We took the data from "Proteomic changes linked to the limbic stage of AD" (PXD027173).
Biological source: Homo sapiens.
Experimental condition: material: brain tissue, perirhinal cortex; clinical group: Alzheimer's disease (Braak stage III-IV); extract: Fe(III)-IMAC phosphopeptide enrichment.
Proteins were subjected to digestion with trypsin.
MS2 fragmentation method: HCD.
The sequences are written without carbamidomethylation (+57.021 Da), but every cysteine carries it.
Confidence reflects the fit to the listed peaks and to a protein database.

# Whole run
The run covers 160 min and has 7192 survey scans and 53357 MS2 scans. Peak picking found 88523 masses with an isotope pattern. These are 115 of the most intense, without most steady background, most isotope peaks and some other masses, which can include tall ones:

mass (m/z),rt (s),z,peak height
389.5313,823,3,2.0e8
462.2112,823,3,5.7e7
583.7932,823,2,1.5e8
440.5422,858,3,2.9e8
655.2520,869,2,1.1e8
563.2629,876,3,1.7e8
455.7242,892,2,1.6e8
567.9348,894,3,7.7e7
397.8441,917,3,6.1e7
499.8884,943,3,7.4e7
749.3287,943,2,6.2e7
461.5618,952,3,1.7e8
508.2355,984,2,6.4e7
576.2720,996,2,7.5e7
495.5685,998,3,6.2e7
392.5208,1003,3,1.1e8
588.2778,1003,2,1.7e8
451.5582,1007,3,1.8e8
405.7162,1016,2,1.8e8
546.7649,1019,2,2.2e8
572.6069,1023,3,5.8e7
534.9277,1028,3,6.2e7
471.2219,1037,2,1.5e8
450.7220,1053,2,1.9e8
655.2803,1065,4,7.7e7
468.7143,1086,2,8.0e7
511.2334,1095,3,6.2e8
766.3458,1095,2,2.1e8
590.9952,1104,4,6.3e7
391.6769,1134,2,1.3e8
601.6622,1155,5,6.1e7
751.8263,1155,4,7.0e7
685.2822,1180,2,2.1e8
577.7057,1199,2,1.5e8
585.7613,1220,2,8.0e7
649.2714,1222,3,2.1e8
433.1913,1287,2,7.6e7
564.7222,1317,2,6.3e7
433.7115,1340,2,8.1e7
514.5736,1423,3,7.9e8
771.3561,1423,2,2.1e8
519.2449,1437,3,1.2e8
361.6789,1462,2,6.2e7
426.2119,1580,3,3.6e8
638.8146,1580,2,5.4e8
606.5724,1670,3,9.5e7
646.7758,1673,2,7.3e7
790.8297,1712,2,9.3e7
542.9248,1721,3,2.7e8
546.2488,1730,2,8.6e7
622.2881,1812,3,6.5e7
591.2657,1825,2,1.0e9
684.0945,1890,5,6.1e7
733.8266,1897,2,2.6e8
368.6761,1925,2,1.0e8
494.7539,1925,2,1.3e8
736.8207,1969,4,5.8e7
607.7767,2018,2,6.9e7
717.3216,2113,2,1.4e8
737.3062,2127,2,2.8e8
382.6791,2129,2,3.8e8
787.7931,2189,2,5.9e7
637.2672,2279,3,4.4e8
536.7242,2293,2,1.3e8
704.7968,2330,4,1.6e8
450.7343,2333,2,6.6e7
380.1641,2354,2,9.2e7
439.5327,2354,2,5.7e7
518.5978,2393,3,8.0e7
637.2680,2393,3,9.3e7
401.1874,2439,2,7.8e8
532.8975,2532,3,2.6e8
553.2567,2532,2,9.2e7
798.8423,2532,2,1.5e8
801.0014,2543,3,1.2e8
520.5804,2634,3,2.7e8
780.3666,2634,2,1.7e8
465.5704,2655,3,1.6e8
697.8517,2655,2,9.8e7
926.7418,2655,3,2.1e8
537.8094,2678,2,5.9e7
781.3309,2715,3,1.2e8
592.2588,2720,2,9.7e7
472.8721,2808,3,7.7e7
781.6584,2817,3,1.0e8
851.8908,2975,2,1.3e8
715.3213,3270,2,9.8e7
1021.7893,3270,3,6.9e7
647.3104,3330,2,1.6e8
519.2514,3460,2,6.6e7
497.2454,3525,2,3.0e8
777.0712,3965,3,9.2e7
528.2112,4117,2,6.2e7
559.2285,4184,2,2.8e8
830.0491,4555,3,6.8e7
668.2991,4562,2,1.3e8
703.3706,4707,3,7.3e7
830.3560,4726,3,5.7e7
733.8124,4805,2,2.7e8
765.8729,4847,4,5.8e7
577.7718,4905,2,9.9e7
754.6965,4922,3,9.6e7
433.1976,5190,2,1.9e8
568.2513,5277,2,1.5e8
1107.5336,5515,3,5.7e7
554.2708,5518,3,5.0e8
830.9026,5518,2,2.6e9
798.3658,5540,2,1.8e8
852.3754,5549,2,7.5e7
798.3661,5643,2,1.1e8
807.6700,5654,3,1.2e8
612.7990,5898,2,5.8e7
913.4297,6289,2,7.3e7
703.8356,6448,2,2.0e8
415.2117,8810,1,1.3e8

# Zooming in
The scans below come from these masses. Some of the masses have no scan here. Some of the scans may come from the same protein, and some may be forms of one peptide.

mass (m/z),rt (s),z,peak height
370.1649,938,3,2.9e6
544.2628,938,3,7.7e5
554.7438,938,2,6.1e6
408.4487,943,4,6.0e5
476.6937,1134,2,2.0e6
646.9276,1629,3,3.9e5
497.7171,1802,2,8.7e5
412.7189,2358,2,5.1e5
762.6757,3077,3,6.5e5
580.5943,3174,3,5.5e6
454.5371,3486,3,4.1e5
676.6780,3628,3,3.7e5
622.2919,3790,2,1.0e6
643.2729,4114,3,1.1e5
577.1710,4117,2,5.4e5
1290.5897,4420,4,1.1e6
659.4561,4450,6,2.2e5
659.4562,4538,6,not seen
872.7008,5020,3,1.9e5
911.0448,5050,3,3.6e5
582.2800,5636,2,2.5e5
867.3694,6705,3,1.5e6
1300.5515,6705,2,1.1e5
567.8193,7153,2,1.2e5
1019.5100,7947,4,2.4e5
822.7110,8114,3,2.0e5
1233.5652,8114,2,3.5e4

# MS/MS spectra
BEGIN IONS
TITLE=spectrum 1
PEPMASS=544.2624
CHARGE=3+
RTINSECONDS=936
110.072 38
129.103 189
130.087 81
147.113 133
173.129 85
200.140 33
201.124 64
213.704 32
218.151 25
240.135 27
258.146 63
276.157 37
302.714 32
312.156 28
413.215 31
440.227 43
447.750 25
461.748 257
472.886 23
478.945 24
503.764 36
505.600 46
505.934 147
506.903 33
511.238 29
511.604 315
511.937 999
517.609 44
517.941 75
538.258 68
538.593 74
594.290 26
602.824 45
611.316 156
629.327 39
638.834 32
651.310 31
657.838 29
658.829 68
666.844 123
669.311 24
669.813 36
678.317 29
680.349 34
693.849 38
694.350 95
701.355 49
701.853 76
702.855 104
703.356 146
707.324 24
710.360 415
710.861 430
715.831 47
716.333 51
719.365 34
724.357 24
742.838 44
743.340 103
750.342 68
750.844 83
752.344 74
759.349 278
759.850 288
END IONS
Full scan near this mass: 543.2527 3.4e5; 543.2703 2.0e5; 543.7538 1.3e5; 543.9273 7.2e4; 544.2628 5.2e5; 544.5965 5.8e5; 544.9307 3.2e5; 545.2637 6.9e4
Identified fragments:
147.113 → y(1)
276.157 → y(2)
413.215 → y(3)
611.316 → y(5)
594.290 → y(9)++
651.310 → y(10)++
715.831 → y(11)++
759.349 → y(12)++
201.124 → b(2)
678.317 → b(11)++
742.838 → b(12)++
129.103 → y(1)-H2O
130.087 → y(1)-NH3
258.146 → y(2)-H2O
666.844 → y(11)-H3PO4++
707.324 → y(11)-NH3++
710.360 → y(12)-H3PO4++
750.342 → y(12)-H2O++
312.156 → b(3)-H2O
461.748 → b(8)-H3PO4++
629.327 → b(11)-H3PO4++
669.311 → b(11)-H2O++
693.849 → b(12)-H3PO4++
173.129 → a(2)
511.604 → parent-H3PO4+++
538.258 → parent-H2O+++
538.593 → parent-NH3+++
110.072 → immonium H
669.813 → b(11)-H2O++ 13C
710.861 → y(12)-H3PO4++ 13C
716.333 → y(11)++ 13C
750.844 → y(12)-H2O++ 13C
759.850 → y(12)++ 13C
Sequences that fit: {"ISENPRRS[Phospho]PTHEK": "99%"}
Source protein: Opalin (OPALIN, Q96PE5)

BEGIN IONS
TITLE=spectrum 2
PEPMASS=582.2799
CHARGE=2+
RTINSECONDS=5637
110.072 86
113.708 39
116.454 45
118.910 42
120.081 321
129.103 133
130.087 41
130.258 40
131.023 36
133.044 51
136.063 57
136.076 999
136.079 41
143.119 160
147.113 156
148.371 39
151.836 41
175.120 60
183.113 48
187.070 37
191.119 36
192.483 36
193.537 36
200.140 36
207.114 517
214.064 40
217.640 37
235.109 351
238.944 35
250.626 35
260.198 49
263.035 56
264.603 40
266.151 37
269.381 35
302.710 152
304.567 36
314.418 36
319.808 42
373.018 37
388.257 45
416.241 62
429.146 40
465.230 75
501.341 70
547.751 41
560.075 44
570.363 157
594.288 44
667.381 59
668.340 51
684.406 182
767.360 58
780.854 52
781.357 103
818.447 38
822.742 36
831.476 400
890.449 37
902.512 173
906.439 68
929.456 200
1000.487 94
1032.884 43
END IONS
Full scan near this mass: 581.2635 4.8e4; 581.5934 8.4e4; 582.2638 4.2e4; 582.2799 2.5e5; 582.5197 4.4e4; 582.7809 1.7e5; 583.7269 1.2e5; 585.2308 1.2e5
Identified fragments:
147.113 → y(1)
260.198 → y(2)
388.257 → y(3)
501.341 → y(4)
668.340 → y(5)
929.456 → y(7)
465.230 → y(7)++
1000.487 → y(8)
235.109 → b(2)
129.103 → y(1)-H2O
130.087 → y(1)-NH3
570.363 → y(5)-H3PO4
684.406 → y(6)-H3PO4
831.476 → y(7)-H3PO4
416.241 → y(7)-H3PO4++
902.512 → y(8)-H3PO4
207.114 → a(2)
120.081 → immonium F
136.076 → immonium Y
Sequences that fit: {"YAFNS[Phospho]LQLK": "99%"}
Source protein: Inositol polyphosphate-4-phosphatase type I A (INPP4A, Q96PE3)

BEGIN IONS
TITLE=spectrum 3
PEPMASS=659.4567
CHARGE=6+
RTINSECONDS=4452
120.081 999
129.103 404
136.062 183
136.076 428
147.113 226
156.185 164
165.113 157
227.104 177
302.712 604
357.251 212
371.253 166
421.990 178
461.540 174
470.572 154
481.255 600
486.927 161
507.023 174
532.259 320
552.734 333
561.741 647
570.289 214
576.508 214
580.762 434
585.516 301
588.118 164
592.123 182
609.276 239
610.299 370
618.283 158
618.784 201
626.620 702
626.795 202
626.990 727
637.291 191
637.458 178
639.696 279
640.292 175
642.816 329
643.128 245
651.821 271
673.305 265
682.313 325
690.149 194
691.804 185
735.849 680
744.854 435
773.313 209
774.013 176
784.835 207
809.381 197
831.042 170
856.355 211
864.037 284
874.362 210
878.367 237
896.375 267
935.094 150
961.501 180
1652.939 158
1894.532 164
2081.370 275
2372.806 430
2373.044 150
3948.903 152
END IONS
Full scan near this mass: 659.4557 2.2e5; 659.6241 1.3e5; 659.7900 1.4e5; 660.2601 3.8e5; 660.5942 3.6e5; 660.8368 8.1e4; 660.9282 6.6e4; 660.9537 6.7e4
Identified fragments:
147.113 → y(1)
357.251 → y(3)
691.804 → y(11)++
461.540 → y(11)+++
784.835 → y(13)++
896.375 → b(8)
561.741 → b(10)++
618.283 → b(11)++
682.313 → b(12)++
129.103 → y(1)-H2O
642.816 → y(11)-H3PO4++
735.849 → y(13)-H3PO4++
809.381 → y(14)-H3PO4++
878.367 → b(8)-H2O
552.734 → b(10)-H2O++
609.276 → b(11)-H2O++
673.305 → b(12)-H2O++
643.128 → parent-H3PO4^6
120.081 → immonium F
136.076 → immonium Y
618.784 → b(11)++ 13C
Sequences that fit: {"EKEDAHADPEIQPMKEDDGTFGEYS[Phospho]DAEDHKPLK": "85%", "EKEDAHADPEIQPMKEDDGTFGEY[Phospho]SDAEDHKPLK": "5%"}
Source protein: Neuronal cell adhesion molecule (NRCAM, Q92823)

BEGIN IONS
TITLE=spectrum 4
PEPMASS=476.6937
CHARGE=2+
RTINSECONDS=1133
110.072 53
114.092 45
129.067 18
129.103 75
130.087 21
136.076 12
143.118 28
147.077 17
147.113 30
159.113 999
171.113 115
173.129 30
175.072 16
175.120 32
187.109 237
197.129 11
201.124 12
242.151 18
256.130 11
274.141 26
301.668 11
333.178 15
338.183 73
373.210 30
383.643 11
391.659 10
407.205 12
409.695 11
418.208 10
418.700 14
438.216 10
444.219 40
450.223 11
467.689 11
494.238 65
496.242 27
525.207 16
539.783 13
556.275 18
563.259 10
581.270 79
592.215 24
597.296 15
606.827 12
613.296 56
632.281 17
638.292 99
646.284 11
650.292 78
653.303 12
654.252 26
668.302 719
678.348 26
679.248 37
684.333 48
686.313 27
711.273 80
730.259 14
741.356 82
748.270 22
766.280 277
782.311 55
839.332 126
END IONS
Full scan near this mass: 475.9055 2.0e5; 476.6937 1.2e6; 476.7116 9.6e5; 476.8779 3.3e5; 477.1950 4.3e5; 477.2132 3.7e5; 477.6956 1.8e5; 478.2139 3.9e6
Identified fragments:
175.120 → y(1)
338.183 → y(2)
592.215 → y(4)
679.248 → y(5)
766.280 → y(6)
383.643 → y(6)++
187.109 → b(2)
274.141 → b(3)
407.205 → y(3)-H3PO4
494.238 → y(4)-H3PO4
581.270 → y(5)-H3PO4
668.302 → y(6)-H3PO4
748.270 → y(6)-H2O
256.130 → b(3)-H2O
159.113 → a(2)
467.689 → parent-H2O++
147.077 → int. SS-CO
175.072 → int. SS
136.076 → immonium Y
Sequences that fit: {"SVSSSS[Phospho]YR": "75%", "SVSSS[Phospho]SYR": "20%"}
Source protein: Vimentin (VIM, P08670)

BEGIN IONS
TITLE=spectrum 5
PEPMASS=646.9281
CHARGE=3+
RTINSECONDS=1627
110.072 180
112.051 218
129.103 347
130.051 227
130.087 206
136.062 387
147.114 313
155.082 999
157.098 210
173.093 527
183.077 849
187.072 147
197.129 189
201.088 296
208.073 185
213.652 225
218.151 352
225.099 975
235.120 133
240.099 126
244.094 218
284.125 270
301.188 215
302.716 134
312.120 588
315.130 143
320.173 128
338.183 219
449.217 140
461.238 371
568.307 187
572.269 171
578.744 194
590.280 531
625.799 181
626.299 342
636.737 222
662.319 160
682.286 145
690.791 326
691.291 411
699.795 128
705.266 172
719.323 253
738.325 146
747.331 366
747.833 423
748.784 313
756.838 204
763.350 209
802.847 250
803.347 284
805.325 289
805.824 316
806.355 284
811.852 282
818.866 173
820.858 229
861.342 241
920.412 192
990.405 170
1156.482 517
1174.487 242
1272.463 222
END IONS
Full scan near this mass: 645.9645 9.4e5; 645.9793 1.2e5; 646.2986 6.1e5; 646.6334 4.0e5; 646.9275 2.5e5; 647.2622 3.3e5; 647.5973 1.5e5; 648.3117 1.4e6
Identified fragments:
147.114 → y(1)
218.151 → y(2)
461.238 → y(4)
590.280 → y(5)
719.323 → y(6)
806.355 → y(7)
1272.463 → y(11)
636.737 → y(11)++
705.266 → y(12)++
748.784 → y(13)++
805.325 → y(14)++
201.088 → b(2)
129.103 → y(1)-H2O
130.087 → y(1)-NH3
572.269 → y(5)-H2O
990.405 → y(9)-H3PO4
1174.487 → y(11)-H3PO4
699.795 → y(13)-H3PO4++
820.858 → y(15)-H3PO4++
861.342 → y(15)-NH3++
183.077 → b(2)-H2O
312.120 → b(3)-H2O
920.412 → b(9)-H3PO4
690.791 → b(13)-H3PO4++
173.093 → a(2)
225.099 → int. SH
235.120 → int. HP
244.094 → int. EN
315.130 → int. NEA
320.173 → int. LSH-H2O
338.183 → int. LSH
110.072 → immonium H
691.291 → b(13)-H3PO4++ 13C
805.824 → y(14)++ 13C
Sequences that fit: {"EAELSHPSS[Phospho]DSEENEAK": "65%", "EAELSHPS[Phospho]SDSEENEAK": "30%"}
Source protein: Transient receptor potential cation channel subfamily M member 3 (TRPM3, Q9HCF6)

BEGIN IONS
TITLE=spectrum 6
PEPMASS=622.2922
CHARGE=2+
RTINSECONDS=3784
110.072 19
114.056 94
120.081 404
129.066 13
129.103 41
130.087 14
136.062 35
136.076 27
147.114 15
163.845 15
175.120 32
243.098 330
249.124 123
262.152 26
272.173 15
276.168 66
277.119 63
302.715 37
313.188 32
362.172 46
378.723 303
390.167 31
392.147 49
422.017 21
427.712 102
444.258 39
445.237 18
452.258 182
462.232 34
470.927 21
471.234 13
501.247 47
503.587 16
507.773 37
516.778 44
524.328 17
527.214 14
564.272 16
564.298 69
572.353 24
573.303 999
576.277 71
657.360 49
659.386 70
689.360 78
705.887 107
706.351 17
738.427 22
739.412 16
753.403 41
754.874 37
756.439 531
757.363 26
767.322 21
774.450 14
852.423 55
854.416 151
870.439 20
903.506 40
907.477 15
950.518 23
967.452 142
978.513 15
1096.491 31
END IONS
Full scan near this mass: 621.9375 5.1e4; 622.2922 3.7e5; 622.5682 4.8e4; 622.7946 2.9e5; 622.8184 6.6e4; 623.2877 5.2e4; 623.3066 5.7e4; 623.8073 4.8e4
Identified fragments:
175.120 → y(1)
276.168 → y(2)
757.363 → y(6)
854.416 → y(7)
427.712 → y(7)++
501.247 → y(8)++
114.056 → b(1)
243.098 → b(2)
390.167 → b(3)
444.258 → y(4)-H3PO4
572.353 → y(5)-H3PO4
659.386 → y(6)-H3PO4
756.439 → y(7)-H3PO4
378.723 → y(7)-H3PO4++
903.506 → y(8)-H3PO4
452.258 → y(8)-H3PO4++
516.778 → y(9)-H3PO4++
870.439 → b(8)-H3PO4
362.172 → a(3)
573.303 → parent-H3PO4++
249.124 → int. EF-CO
277.119 → int. EF
313.188 → int. PSK
120.081 → immonium F
Sequences that fit: {"[Acetyl]-AEFPSKVS[Phospho]TR": "90%", "[Acetyl]-AEFPS[Phospho]KVSTR": "10%"}
Source protein: Plasmolipin (PLLP, Q9Y342)

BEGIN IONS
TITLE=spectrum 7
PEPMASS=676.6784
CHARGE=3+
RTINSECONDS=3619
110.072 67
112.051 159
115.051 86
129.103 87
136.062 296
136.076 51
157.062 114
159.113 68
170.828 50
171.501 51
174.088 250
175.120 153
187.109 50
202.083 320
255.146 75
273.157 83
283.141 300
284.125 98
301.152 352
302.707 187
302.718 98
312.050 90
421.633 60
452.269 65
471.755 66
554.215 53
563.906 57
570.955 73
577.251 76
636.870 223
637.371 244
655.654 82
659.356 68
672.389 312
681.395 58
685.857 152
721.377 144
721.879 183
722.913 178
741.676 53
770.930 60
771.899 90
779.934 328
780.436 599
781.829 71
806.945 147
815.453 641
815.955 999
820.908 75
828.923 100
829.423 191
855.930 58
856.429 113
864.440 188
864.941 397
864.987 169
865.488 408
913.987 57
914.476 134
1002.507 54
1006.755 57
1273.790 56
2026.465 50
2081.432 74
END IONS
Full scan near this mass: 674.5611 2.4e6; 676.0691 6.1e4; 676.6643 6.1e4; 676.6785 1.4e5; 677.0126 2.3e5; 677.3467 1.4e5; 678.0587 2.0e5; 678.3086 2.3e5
Identified fragments:
175.120 → y(1)
685.857 → y(12)++
721.377 → y(13)++
771.899 → y(14)++
828.923 → y(15)++
864.440 → y(16)++
202.083 → b(2)
301.152 → b(3)
829.423 → y(6)-H2O
452.269 → y(8)-H3PO4++
636.870 → y(12)-H3PO4++
672.389 → y(13)-H3PO4++
722.913 → y(14)-H3PO4++
779.934 → y(15)-H3PO4++
815.453 → y(16)-H3PO4++
855.930 → y(16)-NH3++
864.987 → y(17)-H3PO4++
283.141 → b(3)-H2O
284.125 → b(3)-NH3
174.088 → a(2)
273.157 → a(3)
159.113 → int. SV-CO
187.109 → int. SV
110.072 → immonium H
637.371 → y(12)-H3PO4++ 13C
721.879 → y(13)++ 13C
780.436 → y(15)-H3PO4++ 13C
815.955 → y(16)-H3PO4++ 13C
856.429 → y(16)-NH3++ 13C
Sequences that fit: {"NSVANTAGALQPGRLS[Phospho]VHR": "90%"}
Source protein: Small integral membrane protein 43 (SMIM43, Q4W5P6)

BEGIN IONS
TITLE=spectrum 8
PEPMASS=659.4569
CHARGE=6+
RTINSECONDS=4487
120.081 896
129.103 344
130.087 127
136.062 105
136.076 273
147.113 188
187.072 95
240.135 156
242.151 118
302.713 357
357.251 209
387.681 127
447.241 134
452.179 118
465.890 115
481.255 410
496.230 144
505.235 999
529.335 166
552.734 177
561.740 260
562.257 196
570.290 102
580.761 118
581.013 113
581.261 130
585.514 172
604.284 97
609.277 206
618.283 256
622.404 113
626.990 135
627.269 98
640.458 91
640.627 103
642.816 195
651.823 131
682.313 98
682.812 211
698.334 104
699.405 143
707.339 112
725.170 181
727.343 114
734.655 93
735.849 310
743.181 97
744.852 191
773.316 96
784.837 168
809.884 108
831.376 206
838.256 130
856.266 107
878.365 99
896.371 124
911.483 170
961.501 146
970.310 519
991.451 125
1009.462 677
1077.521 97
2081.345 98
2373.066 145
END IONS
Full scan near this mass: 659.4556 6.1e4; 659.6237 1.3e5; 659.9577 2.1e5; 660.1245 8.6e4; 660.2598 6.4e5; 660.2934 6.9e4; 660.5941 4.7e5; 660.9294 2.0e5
Same precursor as scan 3. The peaks in common include that scan's b(8), b(10)++, b(11)++, b(12)++, y(1), y(3) and y(13)++.
Identified fragments:
147.113 → y(1)
357.251 → y(3)
622.404 → y(5)
784.837 → y(13)++
896.371 → b(8)
561.740 → b(10)++
618.283 → b(11)++
682.313 → b(12)++
129.103 → y(1)-H2O
130.087 → y(1)-NH3
642.816 → y(11)-H3PO4++
707.339 → y(12)-H3PO4++
735.849 → y(13)-H3PO4++
240.135 → b(2)-H2O
878.365 → b(8)-H2O
552.734 → b(10)-H2O++
609.277 → b(11)-H2O++
120.081 → immonium F
136.076 → immonium Y
Sequences that fit: {"EKEDAHADPEIQPMKEDDGTFGEYS[Phospho]DAEDHKPLK": "80%", "EKEDAHADPEIQPMKEDDGTFGEY[Phospho]SDAEDHKPLK": "10%", "none of these": "10%"}
Source protein: Neuronal cell adhesion molecule (NRCAM, Q92823)

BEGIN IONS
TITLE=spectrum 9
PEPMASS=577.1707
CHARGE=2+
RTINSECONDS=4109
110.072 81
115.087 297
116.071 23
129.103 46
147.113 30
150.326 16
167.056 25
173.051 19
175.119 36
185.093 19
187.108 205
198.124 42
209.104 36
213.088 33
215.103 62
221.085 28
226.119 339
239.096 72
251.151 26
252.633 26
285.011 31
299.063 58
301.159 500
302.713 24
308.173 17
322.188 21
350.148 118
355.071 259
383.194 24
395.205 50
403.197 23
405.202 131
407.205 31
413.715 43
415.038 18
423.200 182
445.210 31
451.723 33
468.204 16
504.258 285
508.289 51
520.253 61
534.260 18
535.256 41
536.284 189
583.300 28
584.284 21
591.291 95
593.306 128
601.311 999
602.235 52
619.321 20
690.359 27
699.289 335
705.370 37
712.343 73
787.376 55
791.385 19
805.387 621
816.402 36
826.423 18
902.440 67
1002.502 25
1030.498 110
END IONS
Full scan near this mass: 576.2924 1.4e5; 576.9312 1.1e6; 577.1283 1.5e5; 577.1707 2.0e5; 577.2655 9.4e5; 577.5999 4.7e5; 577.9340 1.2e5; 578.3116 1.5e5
Identified fragments: no ion series assigned
Sequences that fit: unknown

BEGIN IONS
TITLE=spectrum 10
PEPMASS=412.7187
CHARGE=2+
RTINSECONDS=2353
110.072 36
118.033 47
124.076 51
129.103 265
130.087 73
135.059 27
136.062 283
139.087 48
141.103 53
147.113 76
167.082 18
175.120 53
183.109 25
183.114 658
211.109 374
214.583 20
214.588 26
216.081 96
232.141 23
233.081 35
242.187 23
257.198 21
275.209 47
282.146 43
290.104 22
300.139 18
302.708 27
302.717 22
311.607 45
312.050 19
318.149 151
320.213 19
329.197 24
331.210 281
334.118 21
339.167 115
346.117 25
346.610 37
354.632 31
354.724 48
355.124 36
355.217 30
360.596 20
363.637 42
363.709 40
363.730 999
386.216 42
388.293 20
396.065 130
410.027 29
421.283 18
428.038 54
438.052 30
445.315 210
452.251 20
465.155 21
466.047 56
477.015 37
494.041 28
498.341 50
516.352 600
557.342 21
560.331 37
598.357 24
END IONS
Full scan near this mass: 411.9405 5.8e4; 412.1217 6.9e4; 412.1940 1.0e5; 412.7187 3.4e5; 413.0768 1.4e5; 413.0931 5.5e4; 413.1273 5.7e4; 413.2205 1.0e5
Identified fragments:
147.113 → y(1)
275.209 → y(2)
388.293 → y(3)
445.315 → y(4)
516.352 → y(5)
129.103 → y(1)-H2O
130.087 → y(1)-NH3
257.198 → y(2)-H2O
211.109 → b(2)-H3PO4
282.146 → b(3)-H3PO4
339.167 → b(4)-H3PO4
452.251 → b(5)-H3PO4
363.730 → parent-H3PO4++
242.187 → int. LK
Sequences that fit: {"[Acetyl]-S[Phospho]VAGLKK": "99%"}
Source protein: Endophilin-A1 (SH3GL2, Q99962) (or a close relative)

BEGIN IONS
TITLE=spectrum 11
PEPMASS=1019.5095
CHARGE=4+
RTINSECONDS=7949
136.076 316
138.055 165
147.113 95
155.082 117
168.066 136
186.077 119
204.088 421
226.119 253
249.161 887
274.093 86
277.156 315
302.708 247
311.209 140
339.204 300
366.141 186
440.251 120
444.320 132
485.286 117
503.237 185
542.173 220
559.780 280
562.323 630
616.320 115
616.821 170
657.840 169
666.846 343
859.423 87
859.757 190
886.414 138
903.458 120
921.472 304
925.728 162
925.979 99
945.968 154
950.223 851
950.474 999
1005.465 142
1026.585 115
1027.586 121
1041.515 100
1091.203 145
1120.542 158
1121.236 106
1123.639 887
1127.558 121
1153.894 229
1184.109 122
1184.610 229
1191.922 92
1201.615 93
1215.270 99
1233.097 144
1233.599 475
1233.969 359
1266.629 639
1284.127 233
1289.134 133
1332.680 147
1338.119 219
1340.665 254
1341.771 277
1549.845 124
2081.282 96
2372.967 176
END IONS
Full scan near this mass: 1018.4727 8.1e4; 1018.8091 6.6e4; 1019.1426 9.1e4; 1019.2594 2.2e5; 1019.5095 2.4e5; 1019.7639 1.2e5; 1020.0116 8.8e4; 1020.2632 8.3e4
Identified fragments: no ion series assigned
Sequences that fit: unidentified

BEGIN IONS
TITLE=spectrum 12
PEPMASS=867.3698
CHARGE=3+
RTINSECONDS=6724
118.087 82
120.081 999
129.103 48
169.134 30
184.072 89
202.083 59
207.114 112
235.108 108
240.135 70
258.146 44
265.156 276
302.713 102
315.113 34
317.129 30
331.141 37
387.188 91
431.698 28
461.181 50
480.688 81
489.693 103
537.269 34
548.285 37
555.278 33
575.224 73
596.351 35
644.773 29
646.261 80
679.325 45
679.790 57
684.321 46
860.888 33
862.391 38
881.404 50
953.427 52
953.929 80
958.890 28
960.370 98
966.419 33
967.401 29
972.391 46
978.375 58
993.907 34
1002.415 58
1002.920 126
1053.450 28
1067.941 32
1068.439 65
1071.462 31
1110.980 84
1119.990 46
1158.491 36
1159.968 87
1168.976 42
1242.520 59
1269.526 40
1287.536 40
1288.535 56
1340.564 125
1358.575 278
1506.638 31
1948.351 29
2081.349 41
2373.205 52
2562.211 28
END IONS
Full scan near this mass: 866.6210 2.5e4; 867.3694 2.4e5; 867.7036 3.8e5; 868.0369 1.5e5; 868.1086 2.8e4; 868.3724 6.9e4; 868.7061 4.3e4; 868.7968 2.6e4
Identified fragments:
118.087 → y(1)
265.156 → y(2)
1242.520 → y(11)
258.146 → b(2)
387.188 → b(3)
555.278 → b(5)
684.321 → b(6)
1071.462 → b(10)
1158.491 → b(11)
1287.536 → b(12)
1358.575 → b(13)
679.790 → b(13)++
1002.415 → b(19)++
1067.941 → b(20)++
240.135 → b(2)-H2O
537.269 → b(5)-H2O
966.419 → b(9)-H2O
967.401 → b(9)-NH3
1053.450 → b(10)-H2O
1269.526 → b(12)-H2O
1340.564 → b(13)-H2O
860.888 → b(17)-H3PO4++
953.427 → b(19)-H3PO4++
993.907 → b(19)-NH3++
1159.968 → b(22)-NH3++
184.072 → int. NS-H2O
202.083 → int. NS
207.114 → int. SF-CO
235.108 → int. SF
317.129 → int. NAM
461.181 → int. PS[Phospho]PV
575.224 → int. PS[Phospho]PVN
646.261 → int. PS[Phospho]PVNA
120.081 → immonium F
953.929 → b(19)-H3PO4++ 13C
1002.920 → b(19)++ 13C
1068.439 → b(20)++ 13C
1288.535 → b(12) 13C
Sequences that fit: {"EKEPAEGNESSEAPS[Phospho]PVNAMNSFV": "99%"}
Source protein: Neuronal cell adhesion molecule (NRCAM, Q92823)

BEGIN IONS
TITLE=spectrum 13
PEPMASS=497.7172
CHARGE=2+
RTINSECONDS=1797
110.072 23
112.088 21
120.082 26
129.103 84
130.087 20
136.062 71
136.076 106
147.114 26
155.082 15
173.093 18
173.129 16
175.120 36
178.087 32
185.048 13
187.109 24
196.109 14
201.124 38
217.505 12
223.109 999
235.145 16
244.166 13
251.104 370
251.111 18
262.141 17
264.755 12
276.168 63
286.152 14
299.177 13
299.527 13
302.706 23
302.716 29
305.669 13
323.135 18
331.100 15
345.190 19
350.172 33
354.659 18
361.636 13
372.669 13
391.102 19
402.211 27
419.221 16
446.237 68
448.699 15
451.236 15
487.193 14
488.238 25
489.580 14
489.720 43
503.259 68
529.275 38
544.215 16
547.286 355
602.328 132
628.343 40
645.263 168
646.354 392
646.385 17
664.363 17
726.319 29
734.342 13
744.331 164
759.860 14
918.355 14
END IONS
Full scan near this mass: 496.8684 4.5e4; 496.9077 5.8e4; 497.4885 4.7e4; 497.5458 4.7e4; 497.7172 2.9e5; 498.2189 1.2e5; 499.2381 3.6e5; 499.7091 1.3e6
Identified fragments:
175.120 → y(1)
276.168 → y(2)
544.215 → y(4)
645.263 → y(5)
323.135 → y(5)++
744.331 → y(6)
372.669 → y(6)++
251.104 → b(2)
350.172 → b(3)
345.190 → y(3)-H3PO4
446.237 → y(4)-H3PO4
547.286 → y(5)-H3PO4
646.354 → y(6)-H3PO4
726.319 → y(6)-H2O
223.109 → a(2)
173.129 → int. VT-CO
201.124 → int. VT
112.088 → immonium R-NH3
136.076 → immonium Y
Sequences that fit: {"SYVTTS[Phospho]TR": "75%", "SYVTT[Phospho]STR": "20%"}
Source protein: Vimentin (VIM, P08670)

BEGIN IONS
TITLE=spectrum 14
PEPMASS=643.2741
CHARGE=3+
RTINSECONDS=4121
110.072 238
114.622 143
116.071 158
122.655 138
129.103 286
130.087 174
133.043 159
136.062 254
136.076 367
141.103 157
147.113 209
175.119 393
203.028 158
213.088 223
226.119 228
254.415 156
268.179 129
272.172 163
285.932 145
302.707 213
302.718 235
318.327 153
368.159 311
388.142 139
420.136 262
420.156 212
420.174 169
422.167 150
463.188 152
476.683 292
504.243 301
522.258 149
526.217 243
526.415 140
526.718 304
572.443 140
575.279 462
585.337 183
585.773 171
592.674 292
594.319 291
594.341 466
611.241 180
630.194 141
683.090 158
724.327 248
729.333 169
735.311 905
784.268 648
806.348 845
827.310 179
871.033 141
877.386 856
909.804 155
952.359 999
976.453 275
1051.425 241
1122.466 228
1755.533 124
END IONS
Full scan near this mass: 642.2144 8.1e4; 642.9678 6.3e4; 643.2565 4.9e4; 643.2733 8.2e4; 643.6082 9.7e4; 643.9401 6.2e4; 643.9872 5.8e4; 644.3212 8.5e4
Identified fragments:
175.119 → y(1)
504.243 → y(4)
575.279 → y(5)
735.311 → y(6)
368.159 → y(6)++
806.348 → y(7)
877.386 → y(8)
976.453 → y(9)
630.194 → b(5)
784.268 → b(7)
952.359 → b(9)
476.683 → b(9)++
1051.425 → b(10)
526.217 → b(10)++
1122.466 → b(11)
226.119 → int. GPA
110.072 → immonium H
133.043 → immonium C(cam)
526.718 → b(10)++ 13C
Sequences that fit: {"[Acetyl]-GEHPS[Phospho]PGPAVAACAEAER": "99%"}
Source protein: Rhomboid-related protein 3 (RHBDL3, P58872)

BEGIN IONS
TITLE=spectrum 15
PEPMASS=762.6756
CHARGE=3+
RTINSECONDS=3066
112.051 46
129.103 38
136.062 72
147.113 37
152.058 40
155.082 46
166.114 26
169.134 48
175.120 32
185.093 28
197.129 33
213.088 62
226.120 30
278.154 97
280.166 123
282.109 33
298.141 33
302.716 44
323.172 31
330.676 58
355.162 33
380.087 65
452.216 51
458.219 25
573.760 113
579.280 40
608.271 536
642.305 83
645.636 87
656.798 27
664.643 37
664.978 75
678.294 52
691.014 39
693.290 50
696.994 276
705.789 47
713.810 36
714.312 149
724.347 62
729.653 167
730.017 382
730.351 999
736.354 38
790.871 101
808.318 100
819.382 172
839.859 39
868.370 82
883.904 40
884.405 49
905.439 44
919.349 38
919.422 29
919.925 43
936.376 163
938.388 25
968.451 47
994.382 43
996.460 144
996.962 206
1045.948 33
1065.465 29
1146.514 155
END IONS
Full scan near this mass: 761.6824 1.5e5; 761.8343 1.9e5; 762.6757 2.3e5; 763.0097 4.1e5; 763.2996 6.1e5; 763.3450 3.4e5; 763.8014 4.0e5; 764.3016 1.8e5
Identified fragments:
175.120 → y(1)
166.114 → y(2)++
330.676 → y(5)++
839.859 → y(15)++
868.370 → y(16)++
678.294 → y(19)+++
729.653 → y(21)+++
197.129 → b(2)
905.439 → b(10)
458.219 → y(8)-H3PO4++
642.305 → y(12)-H3PO4++
790.871 → y(15)-H3PO4++
819.382 → y(16)-H3PO4++
883.904 → y(17)-H3PO4++
919.422 → y(18)-H3PO4++
996.460 → y(20)-H3PO4++
169.134 → a(2)
730.017 → parent-H3PO4+++
226.120 → int. GPA
298.141 → int. PAE
323.172 → int. PGPA
355.162 → int. GPAE
452.216 → int. PGPAE
884.405 → y(17)-H3PO4++ 13C
919.925 → y(18)-H3PO4++ 13C
996.962 → y(20)-H3PO4++ 13C
Sequences that fit: {"VPGPAEGPAEPAAEAS[Phospho]DEAERR": "90%"}
Source protein: Transmembrane protein 132A (TMEM132A, Q24JP5)

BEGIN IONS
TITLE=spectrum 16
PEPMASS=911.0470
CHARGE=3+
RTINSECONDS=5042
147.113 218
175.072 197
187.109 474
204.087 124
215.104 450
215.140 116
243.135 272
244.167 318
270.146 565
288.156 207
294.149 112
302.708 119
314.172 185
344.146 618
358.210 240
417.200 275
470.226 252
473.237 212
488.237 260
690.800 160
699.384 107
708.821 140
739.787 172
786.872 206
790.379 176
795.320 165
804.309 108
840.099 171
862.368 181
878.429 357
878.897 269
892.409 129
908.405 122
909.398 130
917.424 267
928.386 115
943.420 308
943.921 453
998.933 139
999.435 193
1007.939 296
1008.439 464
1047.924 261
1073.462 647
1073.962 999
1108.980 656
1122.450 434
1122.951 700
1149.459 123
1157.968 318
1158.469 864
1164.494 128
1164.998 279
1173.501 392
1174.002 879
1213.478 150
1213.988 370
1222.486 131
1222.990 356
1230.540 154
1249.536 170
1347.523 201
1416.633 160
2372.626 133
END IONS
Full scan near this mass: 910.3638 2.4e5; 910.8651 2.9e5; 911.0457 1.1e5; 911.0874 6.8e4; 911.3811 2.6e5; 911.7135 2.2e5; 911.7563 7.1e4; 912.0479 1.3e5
Identified fragments:
147.113 → y(1)
244.167 → y(2)
358.210 → y(3)
473.237 → y(4)
917.424 → y(8)
1416.633 → y(12)
708.821 → y(12)++
786.872 → y(13)++
1122.450 → y(18)++
1157.968 → y(19)++
1222.486 → y(20)++
175.072 → b(2)
288.156 → b(3)
417.200 → b(4)
488.237 → b(5)
878.897 → y(15)-H3PO4++
943.420 → y(16)-H3PO4++
1007.939 → y(17)-H3PO4++
1047.924 → y(17)-H2O++
1073.462 → y(18)-H3PO4++
1108.980 → y(19)-H3PO4++
1149.459 → y(19)-NH3++
1173.501 → y(20)-H3PO4++
1213.478 → y(20)-H2O++
270.146 → b(3)-H2O
470.226 → b(5)-H2O
215.140 → int. IE-CO
243.135 → int. IE
314.172 → int. IEA
344.146 → int. IDD
943.921 → y(16)-H3PO4++ 13C
1008.439 → y(17)-H3PO4++ 13C
1073.962 → y(18)-H3PO4++ 13C
1122.951 → y(18)++ 13C
1158.469 → y(19)++ 13C
1174.002 → y(20)-H3PO4++ 13C
1213.988 → y(20)-H2O++ 13C
1222.990 → y(20)++ 13C
Sequences that fit: {"SSIEAMEES[Phospho]DRPCEISEIDDNPK": "99%"}
Source protein: Opalin (OPALIN, Q96PE5)

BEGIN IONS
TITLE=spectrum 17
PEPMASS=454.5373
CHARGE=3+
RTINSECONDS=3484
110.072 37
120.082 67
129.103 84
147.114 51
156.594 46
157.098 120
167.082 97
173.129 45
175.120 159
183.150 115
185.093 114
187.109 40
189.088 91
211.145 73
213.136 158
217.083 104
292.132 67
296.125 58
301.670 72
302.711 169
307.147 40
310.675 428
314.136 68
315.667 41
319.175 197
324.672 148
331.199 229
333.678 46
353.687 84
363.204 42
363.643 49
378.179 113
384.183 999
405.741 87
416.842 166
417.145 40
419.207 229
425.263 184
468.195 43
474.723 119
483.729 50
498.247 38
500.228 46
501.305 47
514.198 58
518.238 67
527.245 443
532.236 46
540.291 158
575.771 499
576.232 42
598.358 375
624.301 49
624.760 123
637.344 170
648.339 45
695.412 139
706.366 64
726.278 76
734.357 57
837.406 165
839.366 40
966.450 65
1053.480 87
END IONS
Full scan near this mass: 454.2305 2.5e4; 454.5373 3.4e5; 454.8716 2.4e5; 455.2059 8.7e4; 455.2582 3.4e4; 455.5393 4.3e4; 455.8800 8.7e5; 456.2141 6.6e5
Identified fragments:
175.120 → y(1)
156.594 → y(2)++
425.263 → y(3)
213.136 → y(3)++
540.291 → y(4)
637.344 → y(5)
319.175 → y(5)++
468.195 → y(7)++
576.232 → y(9)++
624.760 → y(10)++
416.842 → y(10)+++
211.145 → b(2)
706.366 → y(6)-H3PO4
353.687 → y(6)-H3PO4++
837.406 → y(7)-H3PO4
419.207 → y(7)-H3PO4++
966.450 → y(8)-H3PO4
483.729 → y(8)-H3PO4++
1053.480 → y(9)-H3PO4
527.245 → y(9)-H3PO4++
575.771 → y(10)-H3PO4++
839.366 → b(8)-H3PO4
183.150 → a(2)
157.098 → int. PS-CO
167.082 → int. PS-H2O
185.093 → int. PS
189.088 → int. SE-CO
217.083 → int. SE
296.125 → int. PSE-H2O
314.136 → int. PSE
110.072 → immonium H
Sequences that fit: {"LPSEMS[Phospho]PDLHR": "99%"}
Source protein: Dexamethasone-induced Ras-related protein 1 (RASD1, Q9Y272)

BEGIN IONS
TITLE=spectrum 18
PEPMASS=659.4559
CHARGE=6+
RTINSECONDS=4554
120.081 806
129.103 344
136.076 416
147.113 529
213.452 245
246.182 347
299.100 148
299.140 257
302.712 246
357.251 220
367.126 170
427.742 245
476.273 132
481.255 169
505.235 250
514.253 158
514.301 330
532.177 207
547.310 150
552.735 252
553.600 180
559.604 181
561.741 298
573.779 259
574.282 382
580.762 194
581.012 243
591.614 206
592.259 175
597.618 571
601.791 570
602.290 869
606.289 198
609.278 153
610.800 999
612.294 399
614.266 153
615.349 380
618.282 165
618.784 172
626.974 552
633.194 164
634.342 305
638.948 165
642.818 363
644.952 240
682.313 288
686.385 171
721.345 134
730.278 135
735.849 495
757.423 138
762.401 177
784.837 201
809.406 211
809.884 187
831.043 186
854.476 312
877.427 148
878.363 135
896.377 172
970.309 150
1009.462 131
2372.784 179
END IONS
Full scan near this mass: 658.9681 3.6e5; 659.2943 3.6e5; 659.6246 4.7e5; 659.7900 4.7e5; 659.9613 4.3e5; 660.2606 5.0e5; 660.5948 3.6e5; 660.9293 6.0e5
Same precursor as scan 3, but 2 min later. Shared peaks include that scan's b(8), b(10)++, b(11)++, b(12)++, y(1), y(3) and y(13)++.
Identified fragments:
147.113 → y(1)
357.251 → y(3)
784.837 → y(13)++
896.377 → b(8)
561.741 → b(10)++
618.282 → b(11)++
682.313 → b(12)++
129.103 → y(1)-H2O
642.818 → y(11)-H3PO4++
735.849 → y(13)-H3PO4++
878.363 → b(8)-H2O
552.735 → b(10)-H2O++
609.278 → b(11)-H2O++
120.081 → immonium F
136.076 → immonium Y
618.784 → b(11)++ 13C
Sequences that fit: {"EKEDAHADPEIQPMKEDDGTFGEYS[Phospho]DAEDHKPLK": "50%", "EKEDAHADPEIQPMKEDDGTFGEY[Phospho]SDAEDHKPLK": "10%", "none of these": "40%"}
Source protein: Neuronal cell adhesion molecule (NRCAM, Q92823), if the peptide is right

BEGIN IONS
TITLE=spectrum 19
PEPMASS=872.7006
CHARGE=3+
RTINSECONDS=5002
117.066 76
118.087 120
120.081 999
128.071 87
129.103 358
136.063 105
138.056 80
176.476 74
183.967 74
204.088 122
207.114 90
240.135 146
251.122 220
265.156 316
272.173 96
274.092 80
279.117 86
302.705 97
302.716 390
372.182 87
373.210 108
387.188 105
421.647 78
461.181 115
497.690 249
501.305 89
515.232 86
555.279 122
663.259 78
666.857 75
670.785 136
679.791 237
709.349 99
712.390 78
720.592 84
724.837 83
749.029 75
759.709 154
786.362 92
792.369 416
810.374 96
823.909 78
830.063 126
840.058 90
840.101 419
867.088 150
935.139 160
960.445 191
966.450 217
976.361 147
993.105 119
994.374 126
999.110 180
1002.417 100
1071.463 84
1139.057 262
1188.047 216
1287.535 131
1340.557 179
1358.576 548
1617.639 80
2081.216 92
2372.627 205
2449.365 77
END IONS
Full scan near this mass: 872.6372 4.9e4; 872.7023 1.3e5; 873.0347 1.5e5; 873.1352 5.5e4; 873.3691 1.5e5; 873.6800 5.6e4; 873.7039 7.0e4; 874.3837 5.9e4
Against scan 12, the neutral mass is about 15.99 Da heavier. Shared peaks include scan 12's b(5), b(10), b(12), b(13), b(13)++, b(19)++, y(1) and y(2).
Identified fragments:
118.087 → y(1)
265.156 → y(2)
387.188 → b(3)
555.279 → b(5)
1071.463 → b(10)
1287.535 → b(12)
1358.576 → b(13)
679.791 → b(13)++
1002.417 → b(19)++
240.135 → b(2)-H2O
1340.557 → b(13)-H2O
670.785 → b(13)-H2O++
461.181 → int. PS[Phospho]PV
120.081 → immonium F
Sequences that fit: {"EKEPAEGNESSEAPS[Phospho]PVNAM[Oxidation]NSFV": "85%", "none of these": "15%"}
Source protein: Neuronal cell adhesion molecule (NRCAM, Q92823)

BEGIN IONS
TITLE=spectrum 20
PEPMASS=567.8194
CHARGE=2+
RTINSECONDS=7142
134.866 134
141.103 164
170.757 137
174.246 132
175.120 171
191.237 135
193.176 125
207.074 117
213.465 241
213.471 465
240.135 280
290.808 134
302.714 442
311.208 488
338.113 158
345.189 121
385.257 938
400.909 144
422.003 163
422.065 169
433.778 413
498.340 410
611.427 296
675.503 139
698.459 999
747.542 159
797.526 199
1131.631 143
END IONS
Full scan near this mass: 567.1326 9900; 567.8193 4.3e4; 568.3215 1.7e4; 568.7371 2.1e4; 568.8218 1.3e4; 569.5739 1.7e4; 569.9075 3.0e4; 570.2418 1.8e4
Identified fragments:
175.120 → y(1)
385.257 → y(3)
498.340 → y(4)
611.427 → y(5)
698.459 → y(6)
797.526 → y(7)
338.113 → b(3)
433.778 → y(8)-H3PO4++
240.135 → b(3)-H3PO4
Sequences that fit: {"LGS[Phospho]VSLIPLR": "99%"}
Source protein: Arf-GAP with Rho-GAP domain, ANK repeat and PH domain-containing protein 1 (ARAP1, Q96P48)

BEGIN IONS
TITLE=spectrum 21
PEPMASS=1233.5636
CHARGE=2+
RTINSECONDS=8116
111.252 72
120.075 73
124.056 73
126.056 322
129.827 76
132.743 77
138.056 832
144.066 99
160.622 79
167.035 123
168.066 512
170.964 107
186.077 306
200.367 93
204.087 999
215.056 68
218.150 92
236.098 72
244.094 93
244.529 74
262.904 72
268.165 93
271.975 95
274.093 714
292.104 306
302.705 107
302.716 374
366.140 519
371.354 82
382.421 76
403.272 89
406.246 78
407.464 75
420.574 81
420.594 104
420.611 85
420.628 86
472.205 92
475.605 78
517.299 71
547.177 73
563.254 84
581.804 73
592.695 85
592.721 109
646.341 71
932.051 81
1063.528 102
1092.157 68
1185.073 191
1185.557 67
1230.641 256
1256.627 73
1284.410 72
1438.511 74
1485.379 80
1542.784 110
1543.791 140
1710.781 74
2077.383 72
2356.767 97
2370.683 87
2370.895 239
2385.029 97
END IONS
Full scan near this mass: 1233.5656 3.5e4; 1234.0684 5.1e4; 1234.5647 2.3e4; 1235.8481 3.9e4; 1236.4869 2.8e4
Identified fragments:
218.150 → y(2)
517.299 → y(5)
1230.641 → y(12)
1542.784 → y(15)
244.094 → b(2)
472.205 → b(4)
1543.791 → y(15) 13C
Sequences that fit: {"NEVEEGVS[Phospho]PSQPSMDGILDAIAK": "85%", "none of these": "15%"}
Source protein: Exocyst complex component 3 (EXOC3, O60645)

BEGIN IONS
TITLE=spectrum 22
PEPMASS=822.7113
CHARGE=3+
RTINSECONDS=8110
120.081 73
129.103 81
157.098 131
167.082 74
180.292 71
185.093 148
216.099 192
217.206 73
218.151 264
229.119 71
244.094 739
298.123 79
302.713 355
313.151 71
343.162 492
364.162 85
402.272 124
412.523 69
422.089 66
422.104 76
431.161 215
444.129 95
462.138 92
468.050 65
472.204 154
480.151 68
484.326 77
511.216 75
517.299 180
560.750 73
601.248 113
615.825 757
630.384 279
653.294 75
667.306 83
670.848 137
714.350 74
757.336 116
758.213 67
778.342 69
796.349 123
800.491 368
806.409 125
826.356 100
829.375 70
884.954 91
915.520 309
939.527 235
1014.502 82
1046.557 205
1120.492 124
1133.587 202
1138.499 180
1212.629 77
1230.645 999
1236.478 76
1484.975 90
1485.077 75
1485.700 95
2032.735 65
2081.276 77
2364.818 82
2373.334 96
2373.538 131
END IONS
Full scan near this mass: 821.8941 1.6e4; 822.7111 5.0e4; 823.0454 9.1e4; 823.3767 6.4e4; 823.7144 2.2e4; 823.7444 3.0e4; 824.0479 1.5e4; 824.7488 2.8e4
Same neutral mass as scan 21, in a different charge state and at about the same time. Recurring here: scan 21's b(2), b(4), y(2), y(5) and y(12).
Identified fragments:
218.151 → y(2)
402.272 → y(4)
517.299 → y(5)
630.384 → y(6)
800.491 → y(8)
915.520 → y(9)
1046.557 → y(10)
1133.587 → y(11)
1230.645 → y(12)
615.825 → y(12)++
244.094 → b(2)
343.162 → b(3)
472.204 → b(4)
601.248 → b(5)
757.336 → b(7)
1236.478 → b(11)
129.103 → y(1)-H2O
1212.629 → y(12)-H2O
670.848 → y(13)-H2O++
806.409 → y(16)-H3PO4++
826.356 → b(8)-H3PO4
1138.499 → b(11)-H3PO4
216.099 → a(2)
157.098 → int. GV
167.082 → int. PS-H2O
185.093 → int. PS
229.119 → int. EV
313.151 → int. PSQ
431.161 → int. PSMD
480.151 → int. S[Phospho]PSQ
Sequences that fit: {"NEVEEGVS[Phospho]PSQPSMDGILDAIAK": "95%"}
Source protein: Exocyst complex component 3 (EXOC3, O60645)

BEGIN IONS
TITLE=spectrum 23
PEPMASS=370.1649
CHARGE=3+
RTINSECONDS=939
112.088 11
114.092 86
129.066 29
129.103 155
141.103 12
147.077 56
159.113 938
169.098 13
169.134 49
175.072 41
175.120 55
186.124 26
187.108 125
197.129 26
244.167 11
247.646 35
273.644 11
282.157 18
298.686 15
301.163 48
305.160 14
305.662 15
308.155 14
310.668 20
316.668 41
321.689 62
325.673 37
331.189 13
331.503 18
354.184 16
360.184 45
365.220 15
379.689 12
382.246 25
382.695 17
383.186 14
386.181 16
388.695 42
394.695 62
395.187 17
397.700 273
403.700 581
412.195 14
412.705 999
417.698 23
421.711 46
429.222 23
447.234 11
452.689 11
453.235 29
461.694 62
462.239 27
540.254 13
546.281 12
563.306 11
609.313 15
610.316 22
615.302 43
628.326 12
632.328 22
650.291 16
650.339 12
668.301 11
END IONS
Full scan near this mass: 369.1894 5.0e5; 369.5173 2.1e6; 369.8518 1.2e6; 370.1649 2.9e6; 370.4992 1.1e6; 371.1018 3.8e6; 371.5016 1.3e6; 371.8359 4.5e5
Identified fragments:
175.120 → y(1)
247.646 → y(3)++
461.694 → y(7)++
187.108 → b(2)
563.306 → y(4)-H3PO4
282.157 → y(4)-H3PO4++
650.339 → y(5)-H3PO4
325.673 → y(5)-H3PO4++
412.705 → y(7)-H3PO4++
452.689 → y(7)-H2O++
462.239 → y(8)-H3PO4++
169.098 → b(2)-H2O
159.113 → a(2)
147.077 → int. SS-CO
175.072 → int. SS
112.088 → immonium R-NH3
Sequences that fit: {"SVSSSS[Phospho]YRR": "85%", "SVSSS[Phospho]SYRR": "10%"}
Source protein: Vimentin (VIM, P08670)

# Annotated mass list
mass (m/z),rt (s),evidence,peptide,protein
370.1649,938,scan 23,SVSSSS[Phospho]YRR (site uncertain),VIM
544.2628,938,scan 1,ISENPRRS[Phospho]PTHEK,OPALIN
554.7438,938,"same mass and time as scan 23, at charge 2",SVSSSS[Phospho]YRR (site uncertain),VIM
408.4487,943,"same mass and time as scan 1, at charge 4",ISENPRRS[Phospho]PTHEK,OPALIN
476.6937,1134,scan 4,SVSSSS[Phospho]YR (site uncertain),VIM
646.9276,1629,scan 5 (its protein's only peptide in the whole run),EAELSHPSS[Phospho]DSEENEAK (site uncertain),TRPM3 (rests on one peptide)
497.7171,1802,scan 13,SYVTTS[Phospho]TR (site uncertain),VIM
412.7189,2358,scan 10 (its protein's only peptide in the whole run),[Acetyl]-S[Phospho]VAGLKK,SH3GL2 (or a close relative) (rests on one peptide)
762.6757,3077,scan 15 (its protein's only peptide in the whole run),VPGPAEGPAEPAAEAS[Phospho]DEAERR,TMEM132A (rests on one peptide)
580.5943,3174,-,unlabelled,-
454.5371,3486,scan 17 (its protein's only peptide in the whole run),LPSEMS[Phospho]PDLHR,RASD1 (rests on one peptide)
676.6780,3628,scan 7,NSVANTAGALQPGRLS[Phospho]VHR,SMIM43
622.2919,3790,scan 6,[Acetyl]-AEFPSKVS[Phospho]TR (site uncertain),PLLP
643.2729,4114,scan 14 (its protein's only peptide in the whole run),[Acetyl]-GEHPS[Phospho]PGPAVAACAEAER,RHBDL3 (rests on one peptide)
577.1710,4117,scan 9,unlabelled,-
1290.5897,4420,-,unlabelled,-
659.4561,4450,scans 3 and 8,EKEDAHADPEIQPMKEDDGTFGEYS[Phospho]DAEDHKPLK (site uncertain),NRCAM
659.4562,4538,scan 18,EKEDAHADPEIQPMKEDDGTFGEYS[Phospho]DAEDHKPLK (uncertain),"NRCAM, if the peptide is right"
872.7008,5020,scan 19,EKEPAEGNESSEAPS[Phospho]PVNAM[Oxidation]NSFV,NRCAM
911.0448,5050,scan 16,SSIEAMEES[Phospho]DRPCEISEIDDNPK,OPALIN
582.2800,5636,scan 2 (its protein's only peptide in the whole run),YAFNS[Phospho]LQLK,INPP4A (rests on one peptide)
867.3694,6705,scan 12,EKEPAEGNESSEAPS[Phospho]PVNAMNSFV,NRCAM
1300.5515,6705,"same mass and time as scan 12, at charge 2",EKEPAEGNESSEAPS[Phospho]PVNAMNSFV,NRCAM
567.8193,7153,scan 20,LGS[Phospho]VSLIPLR,ARAP1
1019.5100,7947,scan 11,unlabelled,-
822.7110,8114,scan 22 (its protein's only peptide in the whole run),NEVEEGVS[Phospho]PSQPSMDGILDAIAK,EXOC3 (rests on one peptide)
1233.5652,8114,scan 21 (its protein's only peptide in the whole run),NEVEEGVS[Phospho]PSQPSMDGILDAIAK,EXOC3 (rests on one peptide)

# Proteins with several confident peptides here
- Scans 1 and 16: 2 peptides of Opalin (OPALIN, Q96PE5). These scans cover residues 58-93 of its 141 residues.
- Scans 3, 8, 12 and 19: 2 peptides of Neuronal cell adhesion molecule (NRCAM, Q92823). These scans cover residues 1202-1235 and 1281-1304 of its 1304 residues. Scan 18 may belong here too.
- Scans 4, 13 and 23: 3 peptides of Vimentin (VIM, P08670). These scans cover residues 5-13 and 29-36 of its 466 residues.